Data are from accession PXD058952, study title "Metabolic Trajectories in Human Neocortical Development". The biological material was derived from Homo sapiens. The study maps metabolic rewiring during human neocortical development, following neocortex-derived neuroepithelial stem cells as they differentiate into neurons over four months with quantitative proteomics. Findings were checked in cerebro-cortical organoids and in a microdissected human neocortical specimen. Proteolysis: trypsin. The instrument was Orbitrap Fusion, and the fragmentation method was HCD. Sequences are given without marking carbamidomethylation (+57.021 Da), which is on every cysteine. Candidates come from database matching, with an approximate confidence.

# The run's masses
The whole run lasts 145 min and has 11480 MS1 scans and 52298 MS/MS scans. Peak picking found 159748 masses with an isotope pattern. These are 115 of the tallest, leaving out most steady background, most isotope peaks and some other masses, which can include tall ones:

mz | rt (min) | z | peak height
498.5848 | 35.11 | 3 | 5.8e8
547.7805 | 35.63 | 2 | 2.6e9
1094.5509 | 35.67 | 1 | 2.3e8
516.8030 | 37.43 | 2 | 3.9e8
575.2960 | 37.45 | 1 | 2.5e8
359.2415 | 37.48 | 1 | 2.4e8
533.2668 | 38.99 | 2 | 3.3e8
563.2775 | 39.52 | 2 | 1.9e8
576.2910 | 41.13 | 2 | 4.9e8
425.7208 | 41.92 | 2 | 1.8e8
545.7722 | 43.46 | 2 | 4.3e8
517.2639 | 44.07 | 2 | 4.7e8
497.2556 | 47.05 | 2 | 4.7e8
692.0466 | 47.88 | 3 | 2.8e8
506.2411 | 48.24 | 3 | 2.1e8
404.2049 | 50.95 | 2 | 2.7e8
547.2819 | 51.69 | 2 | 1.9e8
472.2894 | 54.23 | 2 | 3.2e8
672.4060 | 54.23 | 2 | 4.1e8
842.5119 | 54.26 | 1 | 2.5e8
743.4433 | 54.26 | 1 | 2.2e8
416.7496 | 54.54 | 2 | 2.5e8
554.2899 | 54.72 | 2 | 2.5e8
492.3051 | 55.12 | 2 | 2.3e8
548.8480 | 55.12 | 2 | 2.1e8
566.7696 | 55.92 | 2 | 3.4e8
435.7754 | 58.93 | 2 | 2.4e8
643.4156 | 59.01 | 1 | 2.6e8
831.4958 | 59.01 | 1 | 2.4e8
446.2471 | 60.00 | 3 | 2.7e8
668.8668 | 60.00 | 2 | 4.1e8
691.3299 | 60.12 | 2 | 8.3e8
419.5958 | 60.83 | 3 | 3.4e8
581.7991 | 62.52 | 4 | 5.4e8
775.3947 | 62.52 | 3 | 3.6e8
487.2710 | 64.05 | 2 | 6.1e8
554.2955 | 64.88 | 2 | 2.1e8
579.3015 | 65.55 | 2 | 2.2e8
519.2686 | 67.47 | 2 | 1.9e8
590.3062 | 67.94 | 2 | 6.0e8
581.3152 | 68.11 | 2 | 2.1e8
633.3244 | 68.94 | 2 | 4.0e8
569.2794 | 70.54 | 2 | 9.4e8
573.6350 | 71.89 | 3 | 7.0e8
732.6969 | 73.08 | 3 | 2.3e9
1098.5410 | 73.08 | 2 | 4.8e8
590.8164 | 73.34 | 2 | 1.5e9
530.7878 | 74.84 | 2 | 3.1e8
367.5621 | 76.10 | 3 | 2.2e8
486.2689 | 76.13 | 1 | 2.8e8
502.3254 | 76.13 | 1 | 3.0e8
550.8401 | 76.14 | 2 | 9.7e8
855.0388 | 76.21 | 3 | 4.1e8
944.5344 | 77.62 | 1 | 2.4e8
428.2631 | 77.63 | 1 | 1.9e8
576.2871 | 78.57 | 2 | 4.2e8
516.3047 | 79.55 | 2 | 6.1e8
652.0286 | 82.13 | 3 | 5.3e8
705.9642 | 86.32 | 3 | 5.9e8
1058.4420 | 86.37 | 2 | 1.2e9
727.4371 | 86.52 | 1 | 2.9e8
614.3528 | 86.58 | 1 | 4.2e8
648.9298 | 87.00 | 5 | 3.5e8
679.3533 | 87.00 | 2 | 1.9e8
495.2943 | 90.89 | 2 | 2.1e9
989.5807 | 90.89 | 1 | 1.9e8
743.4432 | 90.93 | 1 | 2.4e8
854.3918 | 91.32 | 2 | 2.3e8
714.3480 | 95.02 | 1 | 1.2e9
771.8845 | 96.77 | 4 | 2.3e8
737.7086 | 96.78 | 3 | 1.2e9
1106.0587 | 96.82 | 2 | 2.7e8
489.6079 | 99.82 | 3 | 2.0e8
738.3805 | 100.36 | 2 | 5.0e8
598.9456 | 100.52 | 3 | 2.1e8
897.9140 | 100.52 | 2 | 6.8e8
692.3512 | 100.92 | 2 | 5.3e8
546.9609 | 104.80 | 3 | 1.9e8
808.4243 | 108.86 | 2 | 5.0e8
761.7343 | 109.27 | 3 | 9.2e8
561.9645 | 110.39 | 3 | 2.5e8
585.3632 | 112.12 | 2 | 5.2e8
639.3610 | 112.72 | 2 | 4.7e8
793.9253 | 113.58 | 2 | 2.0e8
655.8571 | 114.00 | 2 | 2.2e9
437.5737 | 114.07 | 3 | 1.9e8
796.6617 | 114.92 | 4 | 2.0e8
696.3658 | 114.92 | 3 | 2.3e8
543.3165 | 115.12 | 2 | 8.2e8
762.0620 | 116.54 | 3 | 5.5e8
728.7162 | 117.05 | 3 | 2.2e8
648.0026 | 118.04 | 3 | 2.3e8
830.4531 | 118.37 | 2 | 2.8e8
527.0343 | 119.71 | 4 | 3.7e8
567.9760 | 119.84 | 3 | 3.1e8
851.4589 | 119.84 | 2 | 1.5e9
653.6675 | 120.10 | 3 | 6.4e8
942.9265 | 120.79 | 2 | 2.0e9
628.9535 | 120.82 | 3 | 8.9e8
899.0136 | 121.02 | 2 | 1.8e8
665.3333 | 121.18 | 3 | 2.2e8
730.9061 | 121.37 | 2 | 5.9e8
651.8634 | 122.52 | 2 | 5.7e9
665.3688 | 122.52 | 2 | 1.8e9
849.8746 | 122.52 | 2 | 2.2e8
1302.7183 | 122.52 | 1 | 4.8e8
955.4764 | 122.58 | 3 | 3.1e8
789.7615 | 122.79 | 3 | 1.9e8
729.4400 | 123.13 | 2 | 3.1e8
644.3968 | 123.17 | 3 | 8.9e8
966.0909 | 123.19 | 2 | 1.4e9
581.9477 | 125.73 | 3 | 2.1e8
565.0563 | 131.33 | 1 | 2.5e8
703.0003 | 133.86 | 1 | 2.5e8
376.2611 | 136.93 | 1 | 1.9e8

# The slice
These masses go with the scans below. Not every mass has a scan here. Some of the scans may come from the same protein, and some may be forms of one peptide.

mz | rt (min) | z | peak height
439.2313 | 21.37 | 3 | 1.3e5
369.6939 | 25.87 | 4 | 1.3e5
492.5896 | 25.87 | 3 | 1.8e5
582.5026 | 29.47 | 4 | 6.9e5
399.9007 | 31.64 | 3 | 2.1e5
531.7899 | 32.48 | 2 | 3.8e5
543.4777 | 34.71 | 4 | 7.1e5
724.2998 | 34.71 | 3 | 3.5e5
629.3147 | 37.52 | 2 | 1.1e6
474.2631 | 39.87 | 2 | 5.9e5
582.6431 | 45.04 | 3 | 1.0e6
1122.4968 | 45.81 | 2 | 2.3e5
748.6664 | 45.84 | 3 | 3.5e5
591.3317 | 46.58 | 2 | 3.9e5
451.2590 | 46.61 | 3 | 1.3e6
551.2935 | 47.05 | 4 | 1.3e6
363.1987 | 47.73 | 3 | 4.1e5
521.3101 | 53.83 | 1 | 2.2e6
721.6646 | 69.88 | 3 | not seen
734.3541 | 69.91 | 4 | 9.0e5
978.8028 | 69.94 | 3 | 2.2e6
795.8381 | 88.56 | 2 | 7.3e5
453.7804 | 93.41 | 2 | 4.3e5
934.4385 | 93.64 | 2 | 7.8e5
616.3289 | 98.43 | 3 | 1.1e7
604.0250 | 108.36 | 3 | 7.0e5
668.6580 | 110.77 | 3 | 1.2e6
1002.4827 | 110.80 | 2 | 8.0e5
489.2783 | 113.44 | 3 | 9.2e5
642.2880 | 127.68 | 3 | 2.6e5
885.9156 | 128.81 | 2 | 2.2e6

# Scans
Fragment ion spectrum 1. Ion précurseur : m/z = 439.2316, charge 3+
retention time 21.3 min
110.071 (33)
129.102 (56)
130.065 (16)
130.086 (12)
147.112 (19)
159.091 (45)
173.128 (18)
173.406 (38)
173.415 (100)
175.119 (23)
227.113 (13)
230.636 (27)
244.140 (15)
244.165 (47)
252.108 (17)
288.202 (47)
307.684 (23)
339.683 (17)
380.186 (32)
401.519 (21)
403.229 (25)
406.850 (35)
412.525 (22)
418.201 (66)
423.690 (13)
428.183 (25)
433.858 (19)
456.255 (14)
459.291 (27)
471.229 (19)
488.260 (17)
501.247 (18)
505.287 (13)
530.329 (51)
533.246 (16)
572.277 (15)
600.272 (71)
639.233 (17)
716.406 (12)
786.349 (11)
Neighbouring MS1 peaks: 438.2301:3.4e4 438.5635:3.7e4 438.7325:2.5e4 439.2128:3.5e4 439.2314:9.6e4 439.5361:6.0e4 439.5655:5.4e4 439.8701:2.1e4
Ion assignments: 129.102 y1-H2O+, 130.086 y1-NH3+, 147.112 y1+, 159.091 imm. W, 227.113 b4-H2O++, 244.165 y2+, 459.291 y4+, 471.229 b4+, 530.329 y5+, 572.277 a5+, 600.272 b5+, 716.406 y6+, 786.349 b6+
Suggested sequence: NRAEEWASKPK [99%]

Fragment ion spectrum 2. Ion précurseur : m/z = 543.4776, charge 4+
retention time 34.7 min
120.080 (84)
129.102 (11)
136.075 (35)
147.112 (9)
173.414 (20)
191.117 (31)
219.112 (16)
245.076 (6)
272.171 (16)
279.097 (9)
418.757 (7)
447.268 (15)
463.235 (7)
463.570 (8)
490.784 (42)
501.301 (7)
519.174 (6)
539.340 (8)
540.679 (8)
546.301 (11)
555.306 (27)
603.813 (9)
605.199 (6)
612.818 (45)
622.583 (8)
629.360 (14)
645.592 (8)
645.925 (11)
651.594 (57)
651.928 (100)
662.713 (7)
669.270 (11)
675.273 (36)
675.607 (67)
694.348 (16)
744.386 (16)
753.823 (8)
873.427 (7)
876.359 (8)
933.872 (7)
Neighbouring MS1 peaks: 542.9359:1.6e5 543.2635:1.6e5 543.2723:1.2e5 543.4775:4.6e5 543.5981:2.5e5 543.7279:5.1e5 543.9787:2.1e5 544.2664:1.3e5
Ion assignments: 120.080 imm. F, 129.102 y1-H2O+, 147.112 y1+, 191.117 a2+, 219.112 b2+, 245.076 internal-DE, 501.301 y5+, 622.583 y17+++, 629.360 y7+, 651.594 y18+++, 651.928 y18+++ isotope, 675.273 y19+++, 675.607 y19+++ isotope, 744.386 y8+, 753.823 y14++, 873.427 y9+
Suggested sequence: FASDDEHDEHDEN(deam)GATGPVK [90%]

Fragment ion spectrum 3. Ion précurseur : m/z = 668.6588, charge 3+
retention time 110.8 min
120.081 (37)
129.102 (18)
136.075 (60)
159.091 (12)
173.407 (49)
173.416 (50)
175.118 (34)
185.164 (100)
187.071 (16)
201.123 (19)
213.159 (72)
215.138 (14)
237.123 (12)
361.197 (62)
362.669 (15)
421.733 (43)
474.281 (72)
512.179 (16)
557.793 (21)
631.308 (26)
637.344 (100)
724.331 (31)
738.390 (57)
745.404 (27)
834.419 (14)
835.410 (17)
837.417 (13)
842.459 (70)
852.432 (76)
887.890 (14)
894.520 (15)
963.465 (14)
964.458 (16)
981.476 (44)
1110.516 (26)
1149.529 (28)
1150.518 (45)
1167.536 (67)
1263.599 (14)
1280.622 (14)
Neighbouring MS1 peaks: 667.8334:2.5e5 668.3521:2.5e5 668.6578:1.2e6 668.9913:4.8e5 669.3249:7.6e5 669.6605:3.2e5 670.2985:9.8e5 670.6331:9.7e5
Ion assignments: 136.075 imm. Y, 159.091 imm. W, 175.118 y1+, 185.164 a2+, 187.071 internal-GE, 213.159 b2+, 361.197 y2+, 474.281 y3+, 512.179 internal-YSNM(ox), 637.344 y4+, 724.331 b6+, 738.390 y5+, 834.419 y6-H2O+, 835.410 y6-NH3+, 837.417 b7+, 852.432 y6+, 887.890 y14-NH3++, 963.465 y7-H2O+, 964.458 y7-NH3+, 981.476 y7+, 1110.516 y8+, 1149.529 y9-H2O+, 1150.518 y9-NH3+, 1167.536 y9+, 1263.599 y10-NH3+, 1280.622 y10+
Suggested sequence: VLYSNM(ox)LGEENTYLWR [99%]

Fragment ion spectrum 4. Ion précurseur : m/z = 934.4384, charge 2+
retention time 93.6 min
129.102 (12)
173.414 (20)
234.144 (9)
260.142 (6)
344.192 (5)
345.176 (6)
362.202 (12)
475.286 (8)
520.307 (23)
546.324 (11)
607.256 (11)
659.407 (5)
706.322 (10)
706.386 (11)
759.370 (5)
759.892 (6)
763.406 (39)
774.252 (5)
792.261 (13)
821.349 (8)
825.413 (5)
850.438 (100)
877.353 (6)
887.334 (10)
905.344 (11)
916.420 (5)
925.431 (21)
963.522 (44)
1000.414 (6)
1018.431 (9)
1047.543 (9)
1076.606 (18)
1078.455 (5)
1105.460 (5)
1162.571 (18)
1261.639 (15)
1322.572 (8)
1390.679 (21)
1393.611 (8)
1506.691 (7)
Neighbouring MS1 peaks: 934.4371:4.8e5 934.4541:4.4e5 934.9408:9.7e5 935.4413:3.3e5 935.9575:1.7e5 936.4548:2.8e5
Ion assignments: 129.102 y1-H2O+, 234.144 y2+, 344.192 y3-H2O+, 345.176 y3-NH3+, 362.202 y3+, 607.256 b5+, 706.322 b6+, 759.892 y13++, 821.349 b7+, 825.413 y14++, 925.431 precursor-H2O++, 1078.455 b9+, 1390.679 y12+, 1506.691 b13+
Suggested sequence: MSMKEVDEQM(ox)LS(-h2o)VQSK [80%]

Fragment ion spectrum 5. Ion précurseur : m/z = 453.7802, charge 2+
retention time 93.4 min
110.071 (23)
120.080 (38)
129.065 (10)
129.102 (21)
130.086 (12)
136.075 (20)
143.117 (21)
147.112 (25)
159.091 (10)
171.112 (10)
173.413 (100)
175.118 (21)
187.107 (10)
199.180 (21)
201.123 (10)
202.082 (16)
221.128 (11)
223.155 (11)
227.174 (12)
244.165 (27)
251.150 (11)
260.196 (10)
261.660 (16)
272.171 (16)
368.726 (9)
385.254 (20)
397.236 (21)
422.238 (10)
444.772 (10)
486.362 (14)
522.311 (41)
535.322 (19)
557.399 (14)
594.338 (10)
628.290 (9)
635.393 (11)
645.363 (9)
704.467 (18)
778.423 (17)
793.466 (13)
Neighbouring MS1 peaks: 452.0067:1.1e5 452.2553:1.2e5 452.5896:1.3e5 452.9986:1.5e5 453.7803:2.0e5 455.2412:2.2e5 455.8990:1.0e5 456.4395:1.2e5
Ion assignments: 110.071 imm. H, 143.117 a2+, 171.112 b2+, 175.118 y1+, 244.165 a3+, 272.171 y2+, 368.726 y6++, 385.254 y3+, 397.236 y7++, 444.772 precursor-H2O++, 793.466 y7+
Suggested sequence: LGTLHLPR [99%]

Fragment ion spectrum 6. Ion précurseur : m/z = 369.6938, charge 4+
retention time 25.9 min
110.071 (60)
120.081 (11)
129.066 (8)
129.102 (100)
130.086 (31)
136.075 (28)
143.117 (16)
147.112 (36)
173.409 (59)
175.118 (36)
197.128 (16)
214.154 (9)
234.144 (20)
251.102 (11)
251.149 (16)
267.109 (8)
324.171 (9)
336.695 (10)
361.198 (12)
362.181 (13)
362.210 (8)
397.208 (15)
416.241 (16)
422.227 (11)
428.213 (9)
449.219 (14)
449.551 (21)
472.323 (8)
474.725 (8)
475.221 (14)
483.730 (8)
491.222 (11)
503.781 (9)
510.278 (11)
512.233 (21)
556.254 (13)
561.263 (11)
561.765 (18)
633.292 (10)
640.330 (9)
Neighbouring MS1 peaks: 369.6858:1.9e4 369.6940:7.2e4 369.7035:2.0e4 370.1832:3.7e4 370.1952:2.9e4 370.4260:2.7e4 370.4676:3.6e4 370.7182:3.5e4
Ion assignments: 110.071 imm. H, 129.102 y1-H2O+, 130.086 y1-NH3+, 136.075 imm. Y, 147.112 y1+, 214.154 a2+, 234.144 y2+, 397.208 y3+, 428.213 y7++, 483.730 y8-H2O++, 512.233 y4+, 561.263 y9++, 640.330 y5+
Suggested sequence: LQLHESQKDYSK [99%]

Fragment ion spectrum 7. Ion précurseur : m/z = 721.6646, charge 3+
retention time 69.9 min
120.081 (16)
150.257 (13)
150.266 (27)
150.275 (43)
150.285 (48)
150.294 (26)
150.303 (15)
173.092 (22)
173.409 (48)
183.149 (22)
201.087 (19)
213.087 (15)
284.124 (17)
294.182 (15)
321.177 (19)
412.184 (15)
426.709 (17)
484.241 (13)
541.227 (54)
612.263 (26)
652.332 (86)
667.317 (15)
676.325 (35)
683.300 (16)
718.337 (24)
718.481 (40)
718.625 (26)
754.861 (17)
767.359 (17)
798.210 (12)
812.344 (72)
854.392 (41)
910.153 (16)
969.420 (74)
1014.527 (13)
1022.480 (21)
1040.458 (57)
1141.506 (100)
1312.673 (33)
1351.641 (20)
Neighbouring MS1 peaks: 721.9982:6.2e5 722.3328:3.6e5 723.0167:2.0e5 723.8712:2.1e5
Ion assignments: 173.092 a2+, 201.087 b2+, 213.087 internal-PD, 284.124 internal-APD, 321.177 y3+, 412.184 internal-PDAGA, 484.241 y4+, 541.227 internal-PDAGAE, 612.263 b7+, 652.332 y6+, 667.317 y13-H2O++, 676.325 y13++, 683.300 b8+, 767.359 y7+, 812.344 b9+, 854.392 y8+, 969.420 y9+, 1022.480 b11+, 1040.458 y10+, 1141.506 y11+, 1351.641 y13+
Suggested sequence: EAAPDAGAEPITADSDPAYSSK [99%]

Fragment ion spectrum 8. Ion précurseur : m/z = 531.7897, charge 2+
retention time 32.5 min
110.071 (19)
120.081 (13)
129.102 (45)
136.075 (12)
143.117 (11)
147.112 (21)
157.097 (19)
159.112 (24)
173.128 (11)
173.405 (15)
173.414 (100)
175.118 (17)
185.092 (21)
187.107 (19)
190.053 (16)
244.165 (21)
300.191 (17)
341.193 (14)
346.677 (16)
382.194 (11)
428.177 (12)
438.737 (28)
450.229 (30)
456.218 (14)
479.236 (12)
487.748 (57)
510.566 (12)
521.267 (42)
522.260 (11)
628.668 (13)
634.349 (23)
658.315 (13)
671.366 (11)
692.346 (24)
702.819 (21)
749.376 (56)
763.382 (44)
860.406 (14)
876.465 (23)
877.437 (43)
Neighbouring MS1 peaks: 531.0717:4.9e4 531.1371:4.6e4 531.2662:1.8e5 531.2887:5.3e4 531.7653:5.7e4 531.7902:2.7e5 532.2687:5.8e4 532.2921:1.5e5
Ion assignments: 110.071 imm. H, 129.102 y1-H2O+, 147.112 y1+, 159.112 a2+, 187.107 b2+, 300.191 b3+, 341.193 y3+, 346.677 y6++, 382.194 y7++, 438.737 y8++, 456.218 y4+, 692.346 y6+, 763.382 y7+, 876.465 y8+
Suggested sequence: SVIAHVDHGK [99%]

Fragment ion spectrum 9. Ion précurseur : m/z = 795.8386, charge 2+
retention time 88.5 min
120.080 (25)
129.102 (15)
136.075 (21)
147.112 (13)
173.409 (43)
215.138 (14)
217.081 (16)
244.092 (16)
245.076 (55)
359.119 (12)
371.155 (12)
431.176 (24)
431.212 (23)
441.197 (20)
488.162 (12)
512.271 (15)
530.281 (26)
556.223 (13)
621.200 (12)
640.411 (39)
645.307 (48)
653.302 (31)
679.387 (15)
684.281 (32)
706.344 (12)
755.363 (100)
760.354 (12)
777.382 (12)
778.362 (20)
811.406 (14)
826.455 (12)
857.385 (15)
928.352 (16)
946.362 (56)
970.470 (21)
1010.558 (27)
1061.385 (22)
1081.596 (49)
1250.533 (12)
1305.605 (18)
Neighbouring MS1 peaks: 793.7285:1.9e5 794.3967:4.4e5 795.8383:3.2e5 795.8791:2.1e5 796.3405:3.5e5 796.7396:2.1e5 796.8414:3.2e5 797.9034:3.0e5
Ion assignments: 215.138 b2+, 245.076 y2-H2O+, 359.119 internal-DQD, 431.176 internal-TDVD, 431.212 b4+, 441.197 internal-DPDL, 488.162 y4-H2O+, 512.271 b5-H2O+, 530.281 b5+, 621.200 y5+, 645.307 b6+, 684.281 internal-PDLDQD, 857.385 b8+, 928.352 y8-H2O+, 946.362 y8+, 970.470 b9+, 1061.385 y9+
Suggested sequence: LTTDVDPDLDQDED [90%]

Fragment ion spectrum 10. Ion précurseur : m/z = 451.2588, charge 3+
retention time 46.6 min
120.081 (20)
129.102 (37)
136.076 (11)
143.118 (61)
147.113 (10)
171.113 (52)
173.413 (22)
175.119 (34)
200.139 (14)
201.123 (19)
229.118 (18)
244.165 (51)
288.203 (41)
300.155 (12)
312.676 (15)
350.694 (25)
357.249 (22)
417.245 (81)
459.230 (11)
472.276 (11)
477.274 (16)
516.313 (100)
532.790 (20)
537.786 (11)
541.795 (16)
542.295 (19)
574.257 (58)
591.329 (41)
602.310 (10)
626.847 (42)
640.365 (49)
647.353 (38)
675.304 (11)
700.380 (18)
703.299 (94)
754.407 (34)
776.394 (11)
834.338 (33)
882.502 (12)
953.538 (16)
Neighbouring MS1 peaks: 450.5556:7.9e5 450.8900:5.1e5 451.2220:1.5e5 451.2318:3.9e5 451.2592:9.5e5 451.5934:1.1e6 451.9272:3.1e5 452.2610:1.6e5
Ion assignments: 129.102 y1-H2O+, 143.118 a2+, 147.113 y1+, 171.113 b2+, 244.165 y2+, 300.155 internal-AVE, 357.249 y3+, 472.276 y4+, 477.274 y9++, 532.790 y10-H2O++, 541.795 y10++, 542.295 y10++ isotope, 591.329 y11++, 626.847 y12++, 640.365 y6+, 754.407 y7+, 882.502 y8+, 953.538 y9+
Suggested sequence: VAVEAKNPADLPK [99%]

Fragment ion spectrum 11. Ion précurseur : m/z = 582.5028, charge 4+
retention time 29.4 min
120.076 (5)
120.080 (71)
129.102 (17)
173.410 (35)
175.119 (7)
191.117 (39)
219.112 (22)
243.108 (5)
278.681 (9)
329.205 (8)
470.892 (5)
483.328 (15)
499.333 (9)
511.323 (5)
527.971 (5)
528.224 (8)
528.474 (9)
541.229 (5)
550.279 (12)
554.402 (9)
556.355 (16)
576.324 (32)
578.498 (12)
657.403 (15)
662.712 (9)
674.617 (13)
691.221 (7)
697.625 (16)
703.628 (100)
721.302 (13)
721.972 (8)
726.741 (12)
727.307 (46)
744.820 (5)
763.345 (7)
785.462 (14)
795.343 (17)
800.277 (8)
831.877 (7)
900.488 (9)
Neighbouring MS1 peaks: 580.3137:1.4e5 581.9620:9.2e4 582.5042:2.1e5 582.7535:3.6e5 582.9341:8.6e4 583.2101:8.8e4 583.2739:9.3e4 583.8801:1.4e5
Relative to scan 2, the neutral mass is about 156.10 Da heavier. Shared peaks include that scan's b2+. Shifted by that mass, divided by the ion's charge: that scan's y5+ to 657.403 (y6+ here), y7+ to 785.462 (y8+ here), y8+ to 900.488 (y9+ here), y14++ to 831.877 (y15++ here), y17+++ to 674.617 (y18+++ here).
Ion assignments: 120.080 imm. F, 175.119 y1+, 191.117 a2+, 219.112 b2+, 278.681 y5++, 329.205 y6++, 470.892 y13+++, 499.333 y4+, 527.971 y19++++, 528.224 y19++++ isotope, 528.474 y19++++ 2nd isotope, 556.355 y5+, 657.403 y6+, 674.617 y18+++, 703.628 y19+++, 727.307 y20+++, 763.345 y14++, 785.462 y8+, 800.277 b14++, 831.877 y15++, 900.488 y9+
Suggested sequence: FASDDEHDEHDEN(deam)GATGPVKR [98%]

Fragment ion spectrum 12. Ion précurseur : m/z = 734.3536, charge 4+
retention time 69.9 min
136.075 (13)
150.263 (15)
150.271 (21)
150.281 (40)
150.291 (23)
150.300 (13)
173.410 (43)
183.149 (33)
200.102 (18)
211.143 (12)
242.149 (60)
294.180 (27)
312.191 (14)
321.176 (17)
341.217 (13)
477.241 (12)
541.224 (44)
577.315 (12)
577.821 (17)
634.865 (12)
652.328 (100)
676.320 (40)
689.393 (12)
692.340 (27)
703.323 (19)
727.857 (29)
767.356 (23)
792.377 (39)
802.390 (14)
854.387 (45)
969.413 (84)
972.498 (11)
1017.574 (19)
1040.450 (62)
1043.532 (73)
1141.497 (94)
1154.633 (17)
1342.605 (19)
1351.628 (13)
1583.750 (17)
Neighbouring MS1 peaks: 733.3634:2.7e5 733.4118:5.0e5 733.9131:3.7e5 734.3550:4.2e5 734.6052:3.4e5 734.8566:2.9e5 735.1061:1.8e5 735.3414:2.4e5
Against scan 7, the neutral mass is about 771.41 Da heavier. The peaks in common include scan 7's y6+, y7+, y8+, y9+, y10+, y11+, y13+ and y13++. Shifted by that mass: that scan's b2+ to 972.498 (b9+ here), b9+ to 1583.750 (b16+ here).
Ion assignments: 136.075 imm. Y, 183.149 internal-PI-CO, 200.102 internal-AGA, 211.143 internal-PI, 242.149 b2+, 294.180 internal-PIT-H2O, 312.191 internal-PIT, 321.176 y3+, 341.217 b3+, 541.224 internal-PDAGAE, 652.328 y6+, 676.320 y13++, 692.340 b14++, 727.857 b15++, 767.356 y7+, 792.377 b16++, 854.387 y8+, 969.413 y9+, 972.498 b9+, 1040.450 y10+, 1043.532 b10+, 1141.497 y11+, 1342.605 b27-NH3++, 1351.628 y13+, 1583.750 b16+
Suggested sequence: IQVSSEKEAAPDAGAEPITADSDPAYSSK [99%]

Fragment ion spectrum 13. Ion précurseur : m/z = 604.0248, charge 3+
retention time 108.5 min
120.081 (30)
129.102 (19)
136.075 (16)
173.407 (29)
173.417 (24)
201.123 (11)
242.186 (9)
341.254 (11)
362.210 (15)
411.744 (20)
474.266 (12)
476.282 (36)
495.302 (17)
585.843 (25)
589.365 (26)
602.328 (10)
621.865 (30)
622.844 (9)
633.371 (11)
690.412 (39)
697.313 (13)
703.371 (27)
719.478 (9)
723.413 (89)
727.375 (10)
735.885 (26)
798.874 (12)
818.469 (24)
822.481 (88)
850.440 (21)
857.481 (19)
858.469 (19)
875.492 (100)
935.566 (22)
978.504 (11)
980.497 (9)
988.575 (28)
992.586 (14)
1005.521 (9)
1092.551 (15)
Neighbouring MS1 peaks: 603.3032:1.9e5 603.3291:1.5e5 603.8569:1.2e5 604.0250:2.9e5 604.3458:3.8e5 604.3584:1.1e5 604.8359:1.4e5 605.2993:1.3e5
Ion assignments: 201.123 internal-IS, 362.210 b7++, 411.744 b8++, 476.282 y4+, 495.302 b5+, 589.365 y5+, 690.412 y6+, 723.413 b7+, 818.469 y7+, 822.481 b8+, 857.481 y8-H2O+, 858.469 y8-NH3+, 875.492 y8+, 935.566 b9+, 988.575 y9+, 992.586 b10+
Suggested sequence: RLPGAIDVIGQTITISR [99%]
Probable co-eluting peptide: LKVPPAINQFTQALDR, 3+, precursor 604.35. Ions: 242.186 b2+, 341.254 b3+, 474.266 y4+, 602.328 y5+, 703.371 y6+, 719.478 b7+, 850.440 y7+, 978.504 y8+

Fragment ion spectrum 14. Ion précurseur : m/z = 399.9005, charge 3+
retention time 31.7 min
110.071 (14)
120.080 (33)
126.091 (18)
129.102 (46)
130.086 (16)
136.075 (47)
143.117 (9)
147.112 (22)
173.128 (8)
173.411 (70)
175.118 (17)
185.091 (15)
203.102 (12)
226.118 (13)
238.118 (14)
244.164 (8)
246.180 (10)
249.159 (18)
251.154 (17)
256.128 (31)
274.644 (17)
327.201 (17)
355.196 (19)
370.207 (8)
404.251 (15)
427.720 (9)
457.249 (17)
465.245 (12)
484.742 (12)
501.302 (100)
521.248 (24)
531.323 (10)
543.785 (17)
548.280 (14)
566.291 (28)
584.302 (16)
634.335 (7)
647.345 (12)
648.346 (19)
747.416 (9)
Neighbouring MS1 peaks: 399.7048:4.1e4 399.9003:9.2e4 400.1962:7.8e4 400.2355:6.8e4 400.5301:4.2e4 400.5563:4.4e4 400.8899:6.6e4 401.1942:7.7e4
Ion assignments: 129.102 y1-H2O+, 130.086 y1-NH3+, 147.112 y1+, 238.118 internal-PSA-H2O, 246.180 y2+, 251.154 y5++, 256.128 internal-PSA, 327.201 a3+, 355.196 b3+, 404.251 y4+, 465.245 b4-H2O+, 501.302 y5+, 566.291 b5-H2O+, 584.302 b5+
Suggested sequence: EKPQTLPSAVK [99%]

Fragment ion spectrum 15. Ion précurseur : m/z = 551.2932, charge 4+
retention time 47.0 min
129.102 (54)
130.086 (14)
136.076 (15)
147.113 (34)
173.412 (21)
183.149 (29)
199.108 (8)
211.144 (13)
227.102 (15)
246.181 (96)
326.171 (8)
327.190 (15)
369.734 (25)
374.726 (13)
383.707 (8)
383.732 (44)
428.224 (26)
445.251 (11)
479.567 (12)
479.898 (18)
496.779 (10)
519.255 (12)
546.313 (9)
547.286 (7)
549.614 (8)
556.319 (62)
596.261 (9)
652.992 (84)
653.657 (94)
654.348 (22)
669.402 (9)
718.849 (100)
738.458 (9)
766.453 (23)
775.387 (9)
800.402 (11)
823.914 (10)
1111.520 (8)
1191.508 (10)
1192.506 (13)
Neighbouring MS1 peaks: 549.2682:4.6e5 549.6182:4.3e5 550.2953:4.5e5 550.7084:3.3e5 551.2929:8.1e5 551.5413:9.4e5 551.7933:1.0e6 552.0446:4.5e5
Ion assignments: 129.102 y1-H2O+, 130.086 y1-NH3+, 136.076 imm. Y, 147.113 y1+, 183.149 internal-PL-CO, 199.108 internal-PE-CO, 211.144 internal-PL, 227.102 internal-PE, 246.181 y2+, 326.171 internal-PEV, 327.190 b6++, 374.726 b7-H2O++, 383.707 y6++, 383.732 b7++, 428.224 b4+, 479.567 y12+++, 479.898 y12+++ isotope, 496.779 b9++, 546.313 b10++, 549.614 y14+++, 556.319 b5+, 652.992 b17+++, 654.348 b12++, 718.849 y12++, 738.458 a7+, 766.453 b7+, 775.387 y13++, 800.402 b14++, 823.914 y14++, 1111.520 y9+
Suggested sequence: RSPSKPLPEVTDEYKNDVK [99%]

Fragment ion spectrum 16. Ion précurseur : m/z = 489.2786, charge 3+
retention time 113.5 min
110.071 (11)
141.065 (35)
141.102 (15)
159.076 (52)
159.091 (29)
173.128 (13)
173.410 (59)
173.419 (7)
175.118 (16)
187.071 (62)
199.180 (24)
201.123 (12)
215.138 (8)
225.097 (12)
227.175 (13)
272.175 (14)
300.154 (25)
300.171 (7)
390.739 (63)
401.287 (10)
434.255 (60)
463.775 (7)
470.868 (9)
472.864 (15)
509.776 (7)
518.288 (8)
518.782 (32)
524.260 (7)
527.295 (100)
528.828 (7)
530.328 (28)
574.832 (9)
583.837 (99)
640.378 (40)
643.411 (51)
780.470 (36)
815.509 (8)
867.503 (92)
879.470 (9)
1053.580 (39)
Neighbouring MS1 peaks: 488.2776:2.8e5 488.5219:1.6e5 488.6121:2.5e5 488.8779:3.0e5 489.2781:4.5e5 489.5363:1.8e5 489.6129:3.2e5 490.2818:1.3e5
Ion assignments: 110.071 imm. H, 159.076 a2+, 159.091 imm. W, 175.118 y1+, 187.071 b2+, 199.180 internal-IL-CO, 225.097 internal-SH, 227.175 internal-IL, 272.175 internal-LW-CO, 300.154 b3+, 300.171 internal-LW, 390.739 y6++, 401.287 y3+, 434.255 y7++, 518.288 y8-H2O++, 518.782 y8-NH3++, 524.260 b9-H2O++, 527.295 y8++, 530.328 y4+, 574.832 y9-H2O++, 583.837 y9++, 640.378 y10++, 643.411 y5+, 780.470 y6+, 867.503 y7+, 1053.580 y8+
Suggested sequence: GEILWSHLELLR [99%]

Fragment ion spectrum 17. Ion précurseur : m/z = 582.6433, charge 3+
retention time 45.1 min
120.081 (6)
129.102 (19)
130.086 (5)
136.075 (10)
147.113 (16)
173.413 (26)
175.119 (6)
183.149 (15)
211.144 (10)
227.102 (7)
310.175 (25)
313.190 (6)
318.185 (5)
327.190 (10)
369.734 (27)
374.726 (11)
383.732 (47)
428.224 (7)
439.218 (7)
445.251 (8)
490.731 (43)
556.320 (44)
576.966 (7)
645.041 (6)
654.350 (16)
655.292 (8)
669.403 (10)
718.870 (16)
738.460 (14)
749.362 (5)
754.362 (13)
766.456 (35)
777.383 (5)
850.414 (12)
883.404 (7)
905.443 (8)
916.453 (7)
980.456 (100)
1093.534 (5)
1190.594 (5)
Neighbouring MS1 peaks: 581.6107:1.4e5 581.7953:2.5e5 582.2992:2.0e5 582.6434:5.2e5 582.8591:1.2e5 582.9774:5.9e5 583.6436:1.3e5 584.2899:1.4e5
Against scan 15, this peptide measures about 456.24 Da lighter. Recurring here: scan 15's b4+, b5+, b6++, b7+, b7++, b12++ and y1+. Shifted by that mass, divided by the ion's charge: scan 15's y9+ to 655.292 (y5+ here), y12++ to 490.731 (y8++ here).
Ion assignments: 129.102 y1-H2O+, 130.086 y1-NH3+, 136.075 imm. Y, 147.113 y1+, 183.149 internal-PL-CO, 211.144 internal-PL, 227.102 internal-PE, 310.175 y2+, 318.185 b6-H2O++, 327.190 b6++, 374.726 b7-H2O++, 383.732 b7++, 428.224 b4+, 439.218 y3+, 490.731 y8++, 556.320 b5+, 576.966 precursor-NH3+++, 654.350 b12++, 655.292 y5+, 718.870 b13++, 738.460 a7+, 754.362 y6+, 766.456 b7+, 883.404 y7+, 980.456 y8+, 1093.534 y9+, 1190.594 y10+
Suggested sequence: RSPSKPLPEVTDEYK [99%]

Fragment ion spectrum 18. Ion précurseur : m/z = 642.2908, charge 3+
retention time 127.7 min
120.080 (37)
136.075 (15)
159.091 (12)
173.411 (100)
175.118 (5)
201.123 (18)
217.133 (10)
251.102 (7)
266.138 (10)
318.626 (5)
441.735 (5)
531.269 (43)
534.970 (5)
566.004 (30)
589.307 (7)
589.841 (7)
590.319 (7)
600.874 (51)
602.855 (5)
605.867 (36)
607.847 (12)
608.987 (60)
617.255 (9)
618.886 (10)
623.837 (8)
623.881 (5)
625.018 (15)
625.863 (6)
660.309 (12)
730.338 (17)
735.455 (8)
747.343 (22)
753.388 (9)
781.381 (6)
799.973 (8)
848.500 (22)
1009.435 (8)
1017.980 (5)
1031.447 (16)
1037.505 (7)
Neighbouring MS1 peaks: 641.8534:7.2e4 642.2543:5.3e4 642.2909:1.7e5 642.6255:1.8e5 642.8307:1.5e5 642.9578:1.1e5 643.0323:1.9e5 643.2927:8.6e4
Ion assignments: 120.080 imm. F, 159.091 imm. W, 175.118 y1+, 266.138 y4++, 531.269 y4+, 617.255 b5+, 660.309 y5+, 730.338 b6+, 747.343 y6+, 1009.435 y8+, 1031.447 b8+
Suggested sequence: MPWAMIWDFSEPVCR [99%]

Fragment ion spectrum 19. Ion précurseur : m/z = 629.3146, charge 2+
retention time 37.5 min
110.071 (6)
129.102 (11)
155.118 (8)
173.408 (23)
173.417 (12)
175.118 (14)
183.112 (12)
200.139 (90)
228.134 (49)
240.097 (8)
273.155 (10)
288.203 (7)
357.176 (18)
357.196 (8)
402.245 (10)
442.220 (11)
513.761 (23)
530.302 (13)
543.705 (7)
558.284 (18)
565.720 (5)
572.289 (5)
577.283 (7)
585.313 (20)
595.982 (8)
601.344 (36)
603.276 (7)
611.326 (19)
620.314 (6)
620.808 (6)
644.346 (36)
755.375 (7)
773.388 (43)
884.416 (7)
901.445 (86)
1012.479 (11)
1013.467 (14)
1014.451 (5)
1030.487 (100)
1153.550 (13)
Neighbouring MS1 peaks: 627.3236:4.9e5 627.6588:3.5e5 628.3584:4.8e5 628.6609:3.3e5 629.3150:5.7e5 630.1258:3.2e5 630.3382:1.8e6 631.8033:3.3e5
Ion assignments: 175.118 y1+, 200.139 a2+, 228.134 b2+, 288.203 y2+, 357.176 b3+, 402.245 y3+, 442.220 y7-H2O++, 530.302 y4+, 572.289 y9++, 644.346 y5+, 755.375 y6-H2O+, 773.388 y6+, 884.416 y7-NH3+, 901.445 y7+, 1012.479 y8-H2O+, 1013.467 y8-NH3+, 1030.487 y8+
Suggested sequence: NLEQENQNLR [99%]

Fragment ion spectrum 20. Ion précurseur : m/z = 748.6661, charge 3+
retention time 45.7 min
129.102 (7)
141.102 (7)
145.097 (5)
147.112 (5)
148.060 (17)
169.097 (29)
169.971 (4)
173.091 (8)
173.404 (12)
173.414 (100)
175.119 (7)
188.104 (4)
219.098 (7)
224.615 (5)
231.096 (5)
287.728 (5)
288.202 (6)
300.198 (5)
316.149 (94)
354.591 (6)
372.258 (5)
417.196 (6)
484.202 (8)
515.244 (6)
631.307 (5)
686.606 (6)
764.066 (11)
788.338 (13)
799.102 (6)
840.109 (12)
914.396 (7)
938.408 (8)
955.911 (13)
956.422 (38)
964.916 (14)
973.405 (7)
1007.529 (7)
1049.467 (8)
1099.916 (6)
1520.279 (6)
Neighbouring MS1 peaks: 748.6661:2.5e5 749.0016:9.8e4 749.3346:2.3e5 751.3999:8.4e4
Ion assignments: 141.102 internal-PA-CO, 145.097 internal-AT-CO, 148.060 y1+, 169.097 internal-PA, 173.091 internal-AT, 219.098 y2+, 231.096 internal-TE, 316.149 y3+, 417.196 y4+, 484.202 internal-PEQE, 515.244 b5+, 788.338 b8+, 914.396 b18++, 938.408 b10-H2O+, 955.911 b19-H2O++, 956.422 b10+, 964.916 b19++
Suggested sequence: EGKEAGSEPAPEQESTEATPAE [90%]

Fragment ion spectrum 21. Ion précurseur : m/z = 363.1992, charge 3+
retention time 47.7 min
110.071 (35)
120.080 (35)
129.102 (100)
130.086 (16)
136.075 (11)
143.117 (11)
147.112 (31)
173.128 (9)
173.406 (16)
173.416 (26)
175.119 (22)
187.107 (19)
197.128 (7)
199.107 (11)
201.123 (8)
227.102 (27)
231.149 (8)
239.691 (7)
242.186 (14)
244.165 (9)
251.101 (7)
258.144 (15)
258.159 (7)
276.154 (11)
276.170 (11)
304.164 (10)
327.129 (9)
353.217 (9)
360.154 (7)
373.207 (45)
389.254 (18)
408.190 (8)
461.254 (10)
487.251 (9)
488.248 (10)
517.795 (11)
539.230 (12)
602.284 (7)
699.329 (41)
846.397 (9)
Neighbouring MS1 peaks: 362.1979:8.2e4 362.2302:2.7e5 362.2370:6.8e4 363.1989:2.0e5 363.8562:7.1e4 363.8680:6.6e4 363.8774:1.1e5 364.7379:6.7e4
Ion assignments: 120.080 imm. F, 129.102 y1-H2O+, 130.086 y1-NH3+, 147.112 y1+, 187.107 y3++, 242.186 b2+, 258.144 y2-H2O+, 276.154 y2+, 327.129 internal-PDN, 360.154 internal-FPD, 373.207 y3+, 389.254 b3+, 487.251 y4+, 488.248 internal-KFPD, 699.329 y6+, 846.397 y7+
Suggested sequence: IKFPDNPEK [99%]

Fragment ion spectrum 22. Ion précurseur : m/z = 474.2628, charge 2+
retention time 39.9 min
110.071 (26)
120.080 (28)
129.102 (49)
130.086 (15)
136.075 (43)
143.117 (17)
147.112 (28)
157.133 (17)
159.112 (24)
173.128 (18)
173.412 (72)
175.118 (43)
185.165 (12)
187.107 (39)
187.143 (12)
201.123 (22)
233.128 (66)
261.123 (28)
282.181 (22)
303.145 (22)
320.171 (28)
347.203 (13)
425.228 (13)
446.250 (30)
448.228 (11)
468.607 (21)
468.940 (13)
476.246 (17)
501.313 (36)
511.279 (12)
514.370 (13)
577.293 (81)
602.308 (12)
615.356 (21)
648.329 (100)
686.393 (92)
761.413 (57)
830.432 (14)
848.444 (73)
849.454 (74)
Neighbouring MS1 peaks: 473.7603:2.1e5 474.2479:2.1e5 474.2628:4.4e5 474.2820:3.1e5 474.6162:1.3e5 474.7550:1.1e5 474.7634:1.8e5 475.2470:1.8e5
Ion assignments: 159.112 a2+, 175.118 y1+, 187.107 b2+, 282.181 b3-H2O+, 347.203 y3+, 476.246 y4+, 577.293 y5+, 648.329 y6+, 761.413 y7+, 830.432 y8-H2O+, 848.444 y8+, 849.454 y8+ isotope
Suggested sequence: VSLATEATR [99%]

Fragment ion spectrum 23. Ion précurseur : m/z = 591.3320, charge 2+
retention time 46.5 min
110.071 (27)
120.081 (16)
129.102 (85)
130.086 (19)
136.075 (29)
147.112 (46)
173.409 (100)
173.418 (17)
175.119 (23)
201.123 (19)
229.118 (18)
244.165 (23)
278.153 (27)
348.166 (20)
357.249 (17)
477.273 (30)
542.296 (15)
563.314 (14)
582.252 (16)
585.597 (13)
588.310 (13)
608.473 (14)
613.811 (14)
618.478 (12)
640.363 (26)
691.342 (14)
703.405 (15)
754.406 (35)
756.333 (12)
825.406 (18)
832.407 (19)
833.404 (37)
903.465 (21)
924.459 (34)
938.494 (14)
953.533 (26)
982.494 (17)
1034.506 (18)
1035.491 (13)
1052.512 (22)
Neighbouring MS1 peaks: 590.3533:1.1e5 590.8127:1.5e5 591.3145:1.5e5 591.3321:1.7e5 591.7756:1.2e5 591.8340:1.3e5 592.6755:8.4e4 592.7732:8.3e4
Compared with scan 10, this peptide measures about 170.11 Da lighter. The two peak together, so the shorter may have broken off the longer in the ion source. The peaks in common include scan 10's y1+, y2+, y3+, y6+, y7+, y9+ and y9++.
Ion assignments: 129.102 y1-H2O+, 130.086 y1-NH3+, 147.112 y1+, 201.123 a2+, 229.118 b2+, 244.165 y2+, 357.249 y3+, 477.273 y9++, 542.296 b5+, 640.363 y6+, 754.406 y7+, 825.406 b8+, 938.494 b9+, 953.533 y9+
Suggested sequence: VEAKNPADLPK [99%]

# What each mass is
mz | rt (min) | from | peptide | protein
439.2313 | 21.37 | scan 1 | NRAEEWASKPK | IRF2BPL
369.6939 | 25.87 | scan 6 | LQLHESQKDYSK | a variant or close relative of CTTN
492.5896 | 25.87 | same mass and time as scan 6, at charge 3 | LQLHESQKDYSK | a variant or close relative of CTTN
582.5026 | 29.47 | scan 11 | FASDDEHDEHDEN(deam)GATGPVKR | SSB
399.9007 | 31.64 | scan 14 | EKPQTLPSAVK | PPP1R8
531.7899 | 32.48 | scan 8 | SVIAHVDHGK | EEF2
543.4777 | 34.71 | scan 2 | FASDDEHDEHDEN(deam)GATGPVK | SSB
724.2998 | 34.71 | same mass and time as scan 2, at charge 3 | FASDDEHDEHDEN(deam)GATGPVK | SSB
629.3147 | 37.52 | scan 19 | NLEQENQNLR | POF1B
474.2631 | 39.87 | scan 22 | VSLATEATR | SCAPER
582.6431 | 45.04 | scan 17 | RSPSKPLPEVTDEYK | SSB
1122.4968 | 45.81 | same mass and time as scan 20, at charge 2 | EGKEAGSEPAPEQESTEATPAE | FIP1L1
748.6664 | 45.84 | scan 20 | EGKEAGSEPAPEQESTEATPAE | FIP1L1
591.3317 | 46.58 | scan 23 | VEAKNPADLPK | EEF2
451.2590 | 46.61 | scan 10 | VAVEAKNPADLPK | EEF2
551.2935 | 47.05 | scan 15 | RSPSKPLPEVTDEYKNDVK | SSB
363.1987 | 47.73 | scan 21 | IKFPDNPEK | CTNNBL1
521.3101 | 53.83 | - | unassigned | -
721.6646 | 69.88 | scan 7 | EAAPDAGAEPITADSDPAYSSK | CCAR2
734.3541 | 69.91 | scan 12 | IQVSSEKEAAPDAGAEPITADSDPAYSSK | CCAR2
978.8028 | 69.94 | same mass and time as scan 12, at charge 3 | IQVSSEKEAAPDAGAEPITADSDPAYSSK | CCAR2
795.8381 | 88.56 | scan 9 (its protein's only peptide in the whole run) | LTTDVDPDLDQDED | TRIQK (rests on one peptide)
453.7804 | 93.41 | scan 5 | LGTLHLPR | NELFA
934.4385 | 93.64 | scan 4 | MSMKEVDEQM(ox)LS(-h2o)VQSK (uncertain) | TUBB4A, if the peptide is right
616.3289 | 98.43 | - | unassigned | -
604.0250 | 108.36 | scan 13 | RLPGAIDVIGQTITISR | FIP1L1
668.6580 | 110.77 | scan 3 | VLYSNM(ox)LGEENTYLWR | SLC25A3
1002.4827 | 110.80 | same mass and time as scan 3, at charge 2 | VLYSNM(ox)LGEENTYLWR | SLC25A3
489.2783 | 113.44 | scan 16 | GEILWSHLELLR | GABPA
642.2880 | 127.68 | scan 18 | MPWAMIWDFSEPVCR | IRF2BPL
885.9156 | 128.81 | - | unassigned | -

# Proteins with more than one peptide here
- Scans 1 and 18: 2 peptides of Probable E3 ubiquitin-protein ligase IRF2BPL (IRF2BPL, Q9H1B7). These scans cover residues 22-36 and 363-373 of its 796 residues.
- Scans 2, 11, 15 and 17: 4 peptides of Lupus La protein (SSB, P05455). These scans cover residues 91-109 and 364-384 of its 408 residues.
- Scans 7 and 12: 2 peptides of Cell cycle and apoptosis regulator protein 2 (CCAR2, Q8N163). These scans cover residues 281-309 of its 923 residues.
- Scans 8, 10 and 23: 3 peptides of Elongation factor 2 (EEF2, P13639). These scans cover residues 23-32 and 507-519 of its 858 residues.
- Scans 13 and 20: 2 peptides of Pre-mRNA 3'-end-processing factor FIP1 (FIP1L1, Q6UN15). These scans cover residues 309-325 and 573-594 of its 594 residues.